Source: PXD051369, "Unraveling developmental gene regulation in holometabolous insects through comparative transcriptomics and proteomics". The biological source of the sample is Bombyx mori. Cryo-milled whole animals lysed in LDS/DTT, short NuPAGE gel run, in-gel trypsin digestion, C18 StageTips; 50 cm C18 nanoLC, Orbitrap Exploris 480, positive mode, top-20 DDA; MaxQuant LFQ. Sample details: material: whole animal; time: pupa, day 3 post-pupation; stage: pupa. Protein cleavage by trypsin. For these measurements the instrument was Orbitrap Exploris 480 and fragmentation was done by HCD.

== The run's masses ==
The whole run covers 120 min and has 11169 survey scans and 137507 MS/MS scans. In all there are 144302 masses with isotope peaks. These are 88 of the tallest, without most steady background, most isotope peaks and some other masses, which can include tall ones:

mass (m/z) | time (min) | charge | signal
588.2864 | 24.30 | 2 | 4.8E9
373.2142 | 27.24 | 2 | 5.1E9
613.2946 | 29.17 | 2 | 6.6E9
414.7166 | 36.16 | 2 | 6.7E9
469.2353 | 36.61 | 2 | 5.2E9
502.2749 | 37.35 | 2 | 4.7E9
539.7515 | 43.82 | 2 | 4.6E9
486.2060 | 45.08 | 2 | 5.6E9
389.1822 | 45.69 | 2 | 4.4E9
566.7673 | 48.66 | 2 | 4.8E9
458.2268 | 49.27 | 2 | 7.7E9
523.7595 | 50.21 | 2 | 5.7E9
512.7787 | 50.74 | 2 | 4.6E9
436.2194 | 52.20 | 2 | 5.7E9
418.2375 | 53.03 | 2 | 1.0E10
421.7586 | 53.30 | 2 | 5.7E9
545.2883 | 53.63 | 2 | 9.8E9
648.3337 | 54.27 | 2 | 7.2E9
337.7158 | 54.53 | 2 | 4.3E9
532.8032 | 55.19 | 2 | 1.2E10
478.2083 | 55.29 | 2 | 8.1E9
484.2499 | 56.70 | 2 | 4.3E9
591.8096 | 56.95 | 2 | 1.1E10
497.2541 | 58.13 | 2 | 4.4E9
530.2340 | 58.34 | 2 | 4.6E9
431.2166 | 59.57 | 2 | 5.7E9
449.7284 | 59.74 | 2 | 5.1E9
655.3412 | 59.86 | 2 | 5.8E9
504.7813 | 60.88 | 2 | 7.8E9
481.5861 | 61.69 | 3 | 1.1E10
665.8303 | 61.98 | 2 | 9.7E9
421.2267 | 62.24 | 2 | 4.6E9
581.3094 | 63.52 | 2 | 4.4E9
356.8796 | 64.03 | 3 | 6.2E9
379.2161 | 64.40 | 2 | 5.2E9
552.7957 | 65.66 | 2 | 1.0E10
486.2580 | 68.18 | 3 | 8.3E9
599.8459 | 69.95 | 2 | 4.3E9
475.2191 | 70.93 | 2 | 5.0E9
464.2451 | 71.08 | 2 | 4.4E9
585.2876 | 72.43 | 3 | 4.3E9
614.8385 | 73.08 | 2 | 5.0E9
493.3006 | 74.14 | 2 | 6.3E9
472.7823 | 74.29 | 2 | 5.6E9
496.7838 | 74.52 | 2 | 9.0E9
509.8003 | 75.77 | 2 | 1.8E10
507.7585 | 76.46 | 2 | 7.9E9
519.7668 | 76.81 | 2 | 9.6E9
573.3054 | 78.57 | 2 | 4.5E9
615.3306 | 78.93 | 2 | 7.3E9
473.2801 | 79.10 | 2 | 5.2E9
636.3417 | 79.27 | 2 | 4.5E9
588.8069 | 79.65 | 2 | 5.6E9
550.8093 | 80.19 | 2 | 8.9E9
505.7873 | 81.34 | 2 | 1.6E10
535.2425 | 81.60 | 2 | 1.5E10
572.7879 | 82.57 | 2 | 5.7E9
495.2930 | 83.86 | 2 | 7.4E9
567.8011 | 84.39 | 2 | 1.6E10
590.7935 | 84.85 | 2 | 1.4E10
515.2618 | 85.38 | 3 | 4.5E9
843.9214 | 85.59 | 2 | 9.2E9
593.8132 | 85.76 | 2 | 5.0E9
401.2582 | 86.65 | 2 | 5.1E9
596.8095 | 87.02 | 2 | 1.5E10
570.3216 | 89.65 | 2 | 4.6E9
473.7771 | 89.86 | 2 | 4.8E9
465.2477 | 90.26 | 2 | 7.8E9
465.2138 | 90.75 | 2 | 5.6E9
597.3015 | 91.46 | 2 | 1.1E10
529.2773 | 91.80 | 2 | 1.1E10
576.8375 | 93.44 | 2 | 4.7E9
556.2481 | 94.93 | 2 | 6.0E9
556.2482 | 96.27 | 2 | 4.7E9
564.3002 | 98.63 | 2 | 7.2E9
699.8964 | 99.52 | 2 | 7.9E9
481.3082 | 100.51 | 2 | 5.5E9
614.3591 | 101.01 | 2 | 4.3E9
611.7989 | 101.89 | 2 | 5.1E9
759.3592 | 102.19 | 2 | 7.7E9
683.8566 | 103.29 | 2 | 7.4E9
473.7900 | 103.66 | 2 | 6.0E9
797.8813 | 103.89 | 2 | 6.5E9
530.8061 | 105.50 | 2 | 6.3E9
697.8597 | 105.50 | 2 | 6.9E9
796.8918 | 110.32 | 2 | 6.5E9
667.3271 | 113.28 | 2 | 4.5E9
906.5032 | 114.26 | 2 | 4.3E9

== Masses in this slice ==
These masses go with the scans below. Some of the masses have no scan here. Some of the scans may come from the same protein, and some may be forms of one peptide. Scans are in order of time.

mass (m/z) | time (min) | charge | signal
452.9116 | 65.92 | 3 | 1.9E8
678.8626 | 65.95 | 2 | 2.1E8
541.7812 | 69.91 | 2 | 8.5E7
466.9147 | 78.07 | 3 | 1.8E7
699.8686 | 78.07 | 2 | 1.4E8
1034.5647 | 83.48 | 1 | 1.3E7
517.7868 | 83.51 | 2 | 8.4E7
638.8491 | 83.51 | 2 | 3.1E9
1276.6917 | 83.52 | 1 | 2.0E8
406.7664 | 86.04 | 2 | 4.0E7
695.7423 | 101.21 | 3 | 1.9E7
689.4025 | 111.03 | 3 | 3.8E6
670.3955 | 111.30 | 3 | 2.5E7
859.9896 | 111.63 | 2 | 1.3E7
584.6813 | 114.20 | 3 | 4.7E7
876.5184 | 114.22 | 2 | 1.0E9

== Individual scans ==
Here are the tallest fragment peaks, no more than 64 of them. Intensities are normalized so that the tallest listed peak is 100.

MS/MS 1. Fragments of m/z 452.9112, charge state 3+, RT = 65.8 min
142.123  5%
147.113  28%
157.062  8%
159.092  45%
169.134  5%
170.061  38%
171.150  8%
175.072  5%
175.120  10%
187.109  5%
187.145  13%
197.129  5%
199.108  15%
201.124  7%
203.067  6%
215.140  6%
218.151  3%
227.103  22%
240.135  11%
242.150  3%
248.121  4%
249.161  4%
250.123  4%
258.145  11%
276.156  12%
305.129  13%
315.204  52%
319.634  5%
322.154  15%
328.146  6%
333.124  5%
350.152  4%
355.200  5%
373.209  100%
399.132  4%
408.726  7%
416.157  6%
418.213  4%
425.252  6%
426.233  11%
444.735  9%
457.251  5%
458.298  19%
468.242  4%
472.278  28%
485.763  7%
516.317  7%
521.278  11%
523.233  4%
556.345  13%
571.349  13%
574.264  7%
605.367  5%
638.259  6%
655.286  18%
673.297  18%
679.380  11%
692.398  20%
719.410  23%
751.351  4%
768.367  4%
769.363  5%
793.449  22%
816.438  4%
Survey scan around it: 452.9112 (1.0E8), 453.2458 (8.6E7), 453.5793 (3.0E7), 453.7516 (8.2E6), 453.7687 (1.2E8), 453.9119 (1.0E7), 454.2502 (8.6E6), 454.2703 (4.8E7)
Peak assignments: y1 at 147.113, y2 at 276.156, y3 at 373.209, y3 2+ at 187.109, y4 at 472.278, y5 at 571.349, y8 2+ at 457.251, b2 at 258.145, b5 at 673.297, y3-H2O at 355.200, b2-H2O at 240.135, b5-H2O at 655.286, b5-H2O 2+ at 328.146, b6-H2O at 768.367, internal WND at 416.157, immonium W at 159.092
Assignment: EKWNDLVVPEK, 99%
From: Apolipophorins (A0A8R2AHC4)

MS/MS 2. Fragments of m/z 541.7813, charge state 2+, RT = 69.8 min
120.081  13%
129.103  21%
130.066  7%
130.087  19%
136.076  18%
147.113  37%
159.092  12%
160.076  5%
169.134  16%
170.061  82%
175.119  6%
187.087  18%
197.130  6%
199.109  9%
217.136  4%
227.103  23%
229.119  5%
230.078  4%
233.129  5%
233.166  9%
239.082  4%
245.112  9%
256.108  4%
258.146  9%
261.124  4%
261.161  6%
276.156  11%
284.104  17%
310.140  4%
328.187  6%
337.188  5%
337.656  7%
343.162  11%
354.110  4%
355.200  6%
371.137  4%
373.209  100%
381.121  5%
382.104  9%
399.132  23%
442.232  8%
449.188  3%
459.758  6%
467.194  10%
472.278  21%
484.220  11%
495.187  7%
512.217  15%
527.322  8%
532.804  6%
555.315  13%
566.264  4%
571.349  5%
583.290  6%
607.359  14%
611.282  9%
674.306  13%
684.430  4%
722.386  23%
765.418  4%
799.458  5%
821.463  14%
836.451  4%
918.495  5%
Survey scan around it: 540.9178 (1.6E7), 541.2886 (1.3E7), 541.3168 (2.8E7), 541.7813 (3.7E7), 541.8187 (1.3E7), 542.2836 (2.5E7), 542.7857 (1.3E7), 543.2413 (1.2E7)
Against scan 1, the neutral mass is about 274.16 Da lighter. The peaks in common include scan 1's y1, y2, y3, y4 and y5. Shifted by that mass: that scan's b5 to 399.132 (b3 here).
Peak assignments: y1 at 147.113, y2 at 276.156, y3 at 373.209, y4 at 472.278, y5 at 571.349, y6 at 684.430, y7 at 799.458, b2 at 284.104, b3 at 399.132, b4 at 512.217, b5 at 611.282, y1-H2O at 129.103, y1-NH3 at 130.087, y2-H2O at 258.146, y3-H2O at 355.200, b3-H2O at 381.121, b3-NH3 at 382.104, b4-NH3 at 495.187, a2 at 256.108, a3 at 371.137, a4 at 484.220, a5 at 583.290, internal VP-CO at 169.134, internal VP at 197.130, internal PE-CO at 199.109, internal PE at 227.103, internal DL at 229.119, internal DLV at 328.187, immonium W at 159.092
Assignment: WN(-nh3)DLVVPEK, 75%
From: Apolipophorins (A0A8R2AHC4), if the peptide is right

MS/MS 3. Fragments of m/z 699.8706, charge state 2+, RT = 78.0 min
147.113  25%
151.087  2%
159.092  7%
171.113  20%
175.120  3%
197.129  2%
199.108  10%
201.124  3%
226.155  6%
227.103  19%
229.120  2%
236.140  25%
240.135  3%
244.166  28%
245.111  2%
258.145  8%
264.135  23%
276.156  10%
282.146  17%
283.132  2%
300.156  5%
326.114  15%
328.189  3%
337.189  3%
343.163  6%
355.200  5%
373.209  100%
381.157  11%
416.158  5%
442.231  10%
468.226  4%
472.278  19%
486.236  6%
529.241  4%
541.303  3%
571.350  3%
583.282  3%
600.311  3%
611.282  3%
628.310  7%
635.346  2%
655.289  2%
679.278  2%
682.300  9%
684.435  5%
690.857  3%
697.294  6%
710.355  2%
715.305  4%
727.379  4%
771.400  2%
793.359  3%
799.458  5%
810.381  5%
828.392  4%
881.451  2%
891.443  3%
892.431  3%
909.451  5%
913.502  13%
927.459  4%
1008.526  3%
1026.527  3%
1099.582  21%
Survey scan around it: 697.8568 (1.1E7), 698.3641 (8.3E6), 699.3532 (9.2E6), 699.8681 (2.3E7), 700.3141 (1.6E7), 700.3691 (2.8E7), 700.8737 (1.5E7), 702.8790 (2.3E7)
Against scan 1, this peptide measures about 42.01 Da heavier. Shared peaks include that scan's y1, y2, y3, y4 and y5. Shifted by that mass: scan 1's b2 to 300.156, b5 to 715.305.
Peak assignments: y1 at 147.113, y2 at 276.156, y3 at 373.209, y4 at 472.278, y5 at 571.350, y6 at 684.435, y7 at 799.458, y8 at 913.502, y9 at 1099.582, b2 at 300.156, b3 at 486.236, b5 at 715.305, b6 at 828.392, b7 at 927.459, b8 at 1026.527, y2-H2O at 258.145, y3-H2O at 355.200, b2-H2O at 282.146, b2-NH3 at 283.132, b3-H2O at 468.226, b5-H2O at 697.294, b6-H2O at 810.381, b7-H2O at 909.451, b8-H2O at 1008.526, parent-H2O 2+ at 690.857, internal VP at 197.129, internal PE-CO at 199.108, internal DL-CO at 201.124, internal PE at 227.103, internal DL at 229.120, internal DLV at 328.189, internal NDL at 343.163, internal WND at 416.158, internal NDLV at 442.231, internal WNDL at 529.241, immonium W at 159.092
Assignment: (ac)-EKWNDLVVPEK, 85%
From: Apolipophorins (A0A8R2AHC4)

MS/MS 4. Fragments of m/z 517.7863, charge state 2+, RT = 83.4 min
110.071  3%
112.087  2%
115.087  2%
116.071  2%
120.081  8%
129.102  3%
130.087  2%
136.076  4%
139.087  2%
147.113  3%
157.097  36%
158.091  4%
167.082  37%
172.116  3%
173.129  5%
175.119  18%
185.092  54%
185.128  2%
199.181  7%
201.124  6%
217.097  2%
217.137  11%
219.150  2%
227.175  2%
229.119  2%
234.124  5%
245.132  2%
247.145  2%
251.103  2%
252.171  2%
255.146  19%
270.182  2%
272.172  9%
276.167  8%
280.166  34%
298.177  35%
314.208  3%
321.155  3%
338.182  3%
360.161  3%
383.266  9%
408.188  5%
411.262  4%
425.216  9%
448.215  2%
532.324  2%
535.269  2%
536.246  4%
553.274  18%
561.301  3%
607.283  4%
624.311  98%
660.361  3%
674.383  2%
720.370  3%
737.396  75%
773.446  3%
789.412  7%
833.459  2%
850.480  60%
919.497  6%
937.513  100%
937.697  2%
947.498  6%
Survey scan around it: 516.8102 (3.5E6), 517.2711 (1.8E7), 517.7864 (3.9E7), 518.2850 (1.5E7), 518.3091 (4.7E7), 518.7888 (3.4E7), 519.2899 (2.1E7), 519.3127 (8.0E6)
Peak assignments: y1 at 175.119, y2 at 338.182, y3 at 425.216, y4 at 553.274, y5 at 624.311, y6 at 737.396, y7 at 850.480, y8 at 937.513, b2 at 185.092, b3 at 298.177, b4 at 411.262, y1-NH3 at 158.091, y2-NH3 at 321.155, y3-NH3 at 408.188, y4-H2O at 535.269, y4-NH3 at 536.246, y5-NH3 at 607.283, y6-NH3 at 720.370, y7-NH3 at 833.459, y8-H2O at 919.497, b2-H2O at 167.082, b3-H2O at 280.166, a2 at 157.097, a3 at 270.182, a4 at 383.266, internal SL-CO at 173.129, internal IA at 185.128, internal LI-CO at 199.181, internal SL at 201.124, internal LI at 227.175, internal SY at 251.103, internal SLI at 314.208, immonium R-NH3 at 112.087, immonium Y at 136.076
Assignment: PSLIAQSYR, 99%
From: Apolipophorins (A0A8R2AHC4)

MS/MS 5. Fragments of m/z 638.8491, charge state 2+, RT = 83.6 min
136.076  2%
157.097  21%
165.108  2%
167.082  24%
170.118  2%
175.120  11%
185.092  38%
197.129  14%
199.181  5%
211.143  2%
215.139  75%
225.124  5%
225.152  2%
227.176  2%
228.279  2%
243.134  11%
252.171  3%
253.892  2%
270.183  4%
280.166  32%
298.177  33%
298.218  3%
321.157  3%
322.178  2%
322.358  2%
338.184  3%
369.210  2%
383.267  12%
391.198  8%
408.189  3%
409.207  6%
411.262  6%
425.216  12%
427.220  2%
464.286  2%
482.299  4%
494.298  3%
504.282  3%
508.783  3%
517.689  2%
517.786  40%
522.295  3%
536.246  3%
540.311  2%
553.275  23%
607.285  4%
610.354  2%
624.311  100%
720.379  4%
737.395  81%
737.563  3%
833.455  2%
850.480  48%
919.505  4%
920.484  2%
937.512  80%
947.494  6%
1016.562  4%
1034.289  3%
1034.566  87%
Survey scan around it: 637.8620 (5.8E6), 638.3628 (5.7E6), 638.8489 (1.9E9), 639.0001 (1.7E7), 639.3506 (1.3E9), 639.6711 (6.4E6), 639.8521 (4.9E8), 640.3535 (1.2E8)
Against scan 4, the neutral mass is about 242.13 Da heavier. The two peak together, so the shorter may have broken off the longer in the ion source. The peaks in common include that scan's y1, y2, y3, y4, y5, y6, y7 and y8. Moved by the same mass: scan 4's b2 to 427.220 (b4 here).
Peak assignments: y1 at 175.120, y2 at 338.184, y3 at 425.216, y4 at 553.275, y5 at 624.311, y6 at 737.395, y7 at 850.480, y8 at 937.512, y9 at 1034.566, y9 2+ at 517.786, b2 at 243.134, b4 at 427.220, y2-NH3 at 321.157, y3-NH3 at 408.189, y4-NH3 at 536.246, y5-NH3 at 607.285, y7-NH3 at 833.455, y8-H2O at 919.505, y8-NH3 at 920.484, y9-H2O at 1016.562, y9-H2O 2+ at 508.783, b2-H2O at 225.124, b3-H2O at 322.178, b4-H2O at 409.207, b5-H2O at 522.295, a2 at 215.139, internal PS-CO at 157.097, internal PS-H2O at 167.082, internal PS at 185.092, internal LI-CO at 199.181, internal LP at 211.143, internal LI at 227.176, internal LPS-H2O at 280.166, internal LPS at 298.177, internal LPSL at 411.262, internal PSLIA at 482.299, internal PSLIAQ at 610.354, immonium Y at 136.076
Assignment: ELPSLIAQSYR, 99%
From: Apolipophorins (A0A8R2AHC4)

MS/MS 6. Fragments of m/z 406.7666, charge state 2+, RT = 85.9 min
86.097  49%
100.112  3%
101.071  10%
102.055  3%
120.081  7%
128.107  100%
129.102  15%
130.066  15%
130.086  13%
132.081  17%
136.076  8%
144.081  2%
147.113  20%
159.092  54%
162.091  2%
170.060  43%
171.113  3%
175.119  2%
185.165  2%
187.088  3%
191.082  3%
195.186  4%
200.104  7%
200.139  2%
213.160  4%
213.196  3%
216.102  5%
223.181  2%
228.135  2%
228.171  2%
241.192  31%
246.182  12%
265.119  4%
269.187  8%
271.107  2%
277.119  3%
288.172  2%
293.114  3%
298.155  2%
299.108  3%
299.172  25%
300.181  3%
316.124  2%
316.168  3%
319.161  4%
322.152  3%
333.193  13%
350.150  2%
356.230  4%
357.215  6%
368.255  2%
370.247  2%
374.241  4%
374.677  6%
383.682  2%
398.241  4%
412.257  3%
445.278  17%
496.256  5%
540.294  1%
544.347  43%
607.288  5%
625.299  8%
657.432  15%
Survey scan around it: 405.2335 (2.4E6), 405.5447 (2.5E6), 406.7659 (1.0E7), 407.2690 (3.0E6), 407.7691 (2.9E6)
Peak assignments: y1 at 147.113, y2 at 246.182, y3 at 374.241, y4 at 445.278, y5 at 544.347, y6 at 657.432, b2 at 269.187, b3 at 368.255, y1-H2O at 129.102, y1-NH3 at 130.086, y2-H2O at 228.171, y3-H2O at 356.230, y3-NH3 at 357.215, a1 at 128.107, a2 at 241.192, internal VA at 171.113, internal IV-CO at 185.165, internal AQ at 200.104, internal QV-CO at 200.139, internal IV at 213.160, internal QV at 228.135, internal VAQ at 299.172, internal VAQV at 398.241, internal IVAQ at 412.257, immonium L/I at 86.097, immonium Q at 101.071
Assignment: (ac)-IIVAQVK, 90%
From: Apolipophorins (A0A8R2AHC4)

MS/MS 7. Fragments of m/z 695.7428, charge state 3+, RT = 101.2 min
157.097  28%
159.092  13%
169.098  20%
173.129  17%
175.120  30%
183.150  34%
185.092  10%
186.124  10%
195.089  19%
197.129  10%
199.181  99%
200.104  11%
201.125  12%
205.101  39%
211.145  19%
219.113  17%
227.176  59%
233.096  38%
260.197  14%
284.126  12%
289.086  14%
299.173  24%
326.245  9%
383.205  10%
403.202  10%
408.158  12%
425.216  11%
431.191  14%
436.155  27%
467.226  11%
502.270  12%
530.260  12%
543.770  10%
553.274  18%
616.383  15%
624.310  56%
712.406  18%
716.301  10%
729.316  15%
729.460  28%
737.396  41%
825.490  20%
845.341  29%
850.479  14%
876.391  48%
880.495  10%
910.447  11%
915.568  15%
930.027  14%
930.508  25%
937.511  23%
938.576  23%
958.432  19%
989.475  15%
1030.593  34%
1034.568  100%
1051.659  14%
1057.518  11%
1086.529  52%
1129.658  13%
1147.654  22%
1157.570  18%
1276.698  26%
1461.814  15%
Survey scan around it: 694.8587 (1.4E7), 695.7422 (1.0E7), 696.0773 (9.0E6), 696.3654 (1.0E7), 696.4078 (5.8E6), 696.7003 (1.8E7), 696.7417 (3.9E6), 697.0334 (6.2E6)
Against scan 5, the neutral mass is about 808.52 Da heavier. The peaks in common include scan 5's y1, y3, y4, y5, y6, y7, y8 and y9. Moved by the same mass: scan 5's b2 to 1051.659 (b9 here).
Peak assignments: y1 at 175.120, y3 at 425.216, y4 at 553.274, y5 at 624.310, y6 at 737.396, y7 at 850.479, y8 at 937.511, y9 at 1034.568, y10 at 1147.654, y11 at 1276.698, y12 at 1461.814, y15 2+ at 880.495, y16 2+ at 930.027, b2 at 227.176, b3 at 326.245, b8 at 938.576, b9 at 1051.659, a2 at 199.181, internal PS-CO at 157.097, internal SL-CO at 173.129, internal LP-CO at 183.150, internal PS at 185.092, internal AQ at 200.104, internal SL at 201.125, internal LP at 211.145, internal VAQ at 299.173
Assignment: IIVAQVK(cam)ELPSLIAQSYR, 90%
From: Apolipophorins (A0A8R2AHC4)

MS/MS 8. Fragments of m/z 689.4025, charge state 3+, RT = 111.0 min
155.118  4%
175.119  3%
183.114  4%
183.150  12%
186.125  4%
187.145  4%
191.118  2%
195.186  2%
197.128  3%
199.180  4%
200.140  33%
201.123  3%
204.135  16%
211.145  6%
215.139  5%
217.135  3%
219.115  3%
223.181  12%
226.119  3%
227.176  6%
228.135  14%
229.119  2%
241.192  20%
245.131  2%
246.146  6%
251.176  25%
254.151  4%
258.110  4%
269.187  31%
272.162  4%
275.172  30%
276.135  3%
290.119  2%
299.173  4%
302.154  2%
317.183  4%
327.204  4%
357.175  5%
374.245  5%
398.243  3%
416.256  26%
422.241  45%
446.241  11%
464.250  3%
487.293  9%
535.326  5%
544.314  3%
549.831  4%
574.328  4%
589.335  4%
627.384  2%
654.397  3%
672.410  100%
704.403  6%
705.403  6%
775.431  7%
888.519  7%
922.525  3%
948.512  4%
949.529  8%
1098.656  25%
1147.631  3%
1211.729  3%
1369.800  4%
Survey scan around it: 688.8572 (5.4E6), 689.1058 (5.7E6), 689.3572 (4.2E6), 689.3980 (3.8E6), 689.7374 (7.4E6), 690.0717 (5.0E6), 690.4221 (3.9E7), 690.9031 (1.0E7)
Peak assignments: y1 at 204.135, y6 at 775.431, y7 at 888.519, y9 at 1098.656, y9 2+ at 549.831, y10 at 1211.729, y12 at 1369.800, b2 at 228.135, b3 at 327.204, y1-H2O at 186.125, a2 at 200.140
Assignment: NIVEQISALPILSNLKEK(cam), 35%
From: Apolipophorins (A0A8R2AHC4), if the peptide is right

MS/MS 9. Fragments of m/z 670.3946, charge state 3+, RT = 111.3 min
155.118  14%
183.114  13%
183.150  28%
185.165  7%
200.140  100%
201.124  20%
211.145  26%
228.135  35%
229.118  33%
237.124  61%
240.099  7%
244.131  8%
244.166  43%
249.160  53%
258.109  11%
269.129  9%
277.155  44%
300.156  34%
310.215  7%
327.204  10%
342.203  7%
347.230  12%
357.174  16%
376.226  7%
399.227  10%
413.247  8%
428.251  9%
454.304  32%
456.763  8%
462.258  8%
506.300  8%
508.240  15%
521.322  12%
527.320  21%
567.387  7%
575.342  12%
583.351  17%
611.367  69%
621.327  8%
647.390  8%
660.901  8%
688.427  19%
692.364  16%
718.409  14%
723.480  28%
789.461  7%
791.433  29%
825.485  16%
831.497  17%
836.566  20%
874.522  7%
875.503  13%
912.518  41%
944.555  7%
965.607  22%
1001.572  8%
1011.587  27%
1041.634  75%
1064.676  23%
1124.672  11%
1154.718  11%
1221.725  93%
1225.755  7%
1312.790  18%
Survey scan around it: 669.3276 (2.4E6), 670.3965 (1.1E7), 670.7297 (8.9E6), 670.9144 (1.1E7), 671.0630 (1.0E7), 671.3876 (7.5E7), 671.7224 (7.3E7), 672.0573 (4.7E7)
Peak assignments: y6 at 718.409, y7 at 831.497, y9 at 1041.634, y9 2+ at 521.322, y10 at 1154.718, y11 at 1225.755, y12 at 1312.790, b2 at 228.135, b3 at 327.204, a2 at 200.140, internal IVE at 342.203, internal ILSN at 428.251
Assignment: NIVEQISALPILSNLKEK, 90%
From: Apolipophorins (A0A8R2AHC4)

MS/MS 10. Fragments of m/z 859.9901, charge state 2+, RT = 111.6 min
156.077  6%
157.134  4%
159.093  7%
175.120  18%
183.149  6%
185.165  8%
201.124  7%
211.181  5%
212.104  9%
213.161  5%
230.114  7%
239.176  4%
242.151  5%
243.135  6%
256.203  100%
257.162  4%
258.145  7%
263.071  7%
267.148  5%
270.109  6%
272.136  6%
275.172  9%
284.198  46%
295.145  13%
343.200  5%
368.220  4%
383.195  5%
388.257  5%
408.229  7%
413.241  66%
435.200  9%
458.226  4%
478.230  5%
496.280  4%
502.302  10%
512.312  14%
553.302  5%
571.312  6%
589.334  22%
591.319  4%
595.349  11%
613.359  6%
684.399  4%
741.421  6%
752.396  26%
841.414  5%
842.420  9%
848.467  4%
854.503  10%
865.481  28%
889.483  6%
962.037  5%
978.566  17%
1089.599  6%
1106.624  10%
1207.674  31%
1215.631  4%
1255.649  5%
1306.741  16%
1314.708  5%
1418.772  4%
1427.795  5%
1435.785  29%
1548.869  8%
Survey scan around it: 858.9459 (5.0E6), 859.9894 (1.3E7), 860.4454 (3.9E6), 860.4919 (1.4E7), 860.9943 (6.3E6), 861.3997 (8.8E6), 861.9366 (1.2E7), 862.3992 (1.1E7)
Peak assignments: y2 at 275.172, y3 at 388.257, y4 at 502.302, y5 at 589.334, y6 at 752.396, y7 at 865.481, y8 at 978.566, y9 at 1106.624, y10 at 1207.674, y11 at 1306.741, y12 at 1435.785, y13 at 1548.869, b2 at 284.198, b3 at 413.241, b4 at 512.312, b5 at 613.359, b6 at 741.421, b7 at 854.503, y2-H2O at 257.162, y2-NH3 at 258.145, y9-NH3 at 1089.599, b5-H2O at 595.349, b11-NH3 at 1314.708, b12-NH3 at 1427.795, a2 at 256.203, internal VT at 201.124, internal TQ-H2O at 212.104, internal TQ at 230.114, internal QI at 242.151, internal LE at 243.135, internal TQI at 343.200, internal EVTQ at 458.226, internal LYSN at 478.230
Assignment: (cam)-ILEVTQILYSNIQK, 85%
From: Apolipophorins (A0A8R2AHC4)

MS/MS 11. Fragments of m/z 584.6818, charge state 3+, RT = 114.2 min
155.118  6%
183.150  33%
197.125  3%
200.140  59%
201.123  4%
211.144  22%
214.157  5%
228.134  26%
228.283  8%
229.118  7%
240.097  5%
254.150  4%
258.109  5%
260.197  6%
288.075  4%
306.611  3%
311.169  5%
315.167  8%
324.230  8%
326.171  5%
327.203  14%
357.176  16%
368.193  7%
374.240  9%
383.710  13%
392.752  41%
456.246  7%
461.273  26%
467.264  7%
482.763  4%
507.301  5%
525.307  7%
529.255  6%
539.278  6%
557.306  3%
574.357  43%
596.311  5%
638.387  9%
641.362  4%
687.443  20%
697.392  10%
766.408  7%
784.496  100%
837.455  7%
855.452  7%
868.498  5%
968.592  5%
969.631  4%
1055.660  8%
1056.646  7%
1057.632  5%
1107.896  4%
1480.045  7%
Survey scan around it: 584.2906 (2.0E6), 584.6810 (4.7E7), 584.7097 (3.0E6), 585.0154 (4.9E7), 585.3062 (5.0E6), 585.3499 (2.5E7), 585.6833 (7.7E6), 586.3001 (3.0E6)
Against scan 9, this peptide measures about 257.14 Da lighter. Shared peaks include that scan's b2 and b3. Shifted by that mass, divided by the ion's charge: that scan's y6 to 461.273 (y4 here), y7 to 574.357 (y5 here), y9 to 784.496 (y7 here), y9 2+ to 392.752 (y7 2+ here), y12 to 1055.660 (y10 here).
Peak assignments: y2 at 260.197, y3 at 374.240, y4 at 461.273, y5 at 574.357, y6 at 687.443, y7 at 784.496, y7 2+ at 392.752, y10 at 1055.660, b2 at 228.134, b3 at 327.203, b4 at 456.246, b6 at 697.392, b8 at 855.452, b7-H2O at 766.408, b8-H2O at 837.455, a2 at 200.140, internal LP-CO at 183.150, internal IS at 201.123, internal LP at 211.144, internal VE at 229.118, internal EQ-H2O at 240.097, internal EQ at 258.109, internal LSN at 315.167, internal LPI at 324.230, internal VEQ at 357.176, internal PILSN at 525.307, internal PILSNL at 638.387
Assignment: NIVEQISALPILSNLK, 99%
From: Apolipophorins (A0A8R2AHC4)

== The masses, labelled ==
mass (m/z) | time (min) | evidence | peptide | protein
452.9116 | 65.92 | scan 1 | EKWNDLVVPEK | Apolipophorins (A0A8R2AHC4)
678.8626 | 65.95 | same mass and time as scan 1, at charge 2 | EKWNDLVVPEK | Apolipophorins (A0A8R2AHC4)
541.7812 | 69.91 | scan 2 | WN(-nh3)DLVVPEK (uncertain) | Apolipophorins (A0A8R2AHC4), if the peptide is right
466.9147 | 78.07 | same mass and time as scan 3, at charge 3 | (ac)-EKWNDLVVPEK | Apolipophorins (A0A8R2AHC4)
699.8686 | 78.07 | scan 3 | (ac)-EKWNDLVVPEK | Apolipophorins (A0A8R2AHC4)
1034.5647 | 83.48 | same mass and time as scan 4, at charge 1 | PSLIAQSYR | Apolipophorins (A0A8R2AHC4)
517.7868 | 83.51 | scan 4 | PSLIAQSYR | Apolipophorins (A0A8R2AHC4)
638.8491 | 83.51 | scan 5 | ELPSLIAQSYR | Apolipophorins (A0A8R2AHC4)
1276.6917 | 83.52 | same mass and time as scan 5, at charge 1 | ELPSLIAQSYR | Apolipophorins (A0A8R2AHC4)
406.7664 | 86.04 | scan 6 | (ac)-IIVAQVK | Apolipophorins (A0A8R2AHC4)
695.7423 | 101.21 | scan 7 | IIVAQVK(cam)ELPSLIAQSYR | Apolipophorins (A0A8R2AHC4)
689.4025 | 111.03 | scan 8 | NIVEQISALPILSNLKEK(cam) (only a guess) | Apolipophorins (A0A8R2AHC4), if the peptide is right
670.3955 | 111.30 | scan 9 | NIVEQISALPILSNLKEK | Apolipophorins (A0A8R2AHC4)
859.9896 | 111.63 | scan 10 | (cam)-ILEVTQILYSNIQK | Apolipophorins (A0A8R2AHC4)
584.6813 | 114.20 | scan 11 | NIVEQISALPILSNLK | Apolipophorins (A0A8R2AHC4)
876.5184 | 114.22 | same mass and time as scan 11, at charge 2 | NIVEQISALPILSNLK | Apolipophorins (A0A8R2AHC4)

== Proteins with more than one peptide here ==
- Scans 1, 3, 4, 5, 6, 7, 9, 10 and 11: 8 peptides of Apolipophorins (A0A8R2AHC4). These scans cover residues 2561-2619 of its 3317 residues. Scans 2 and 8 may belong here too.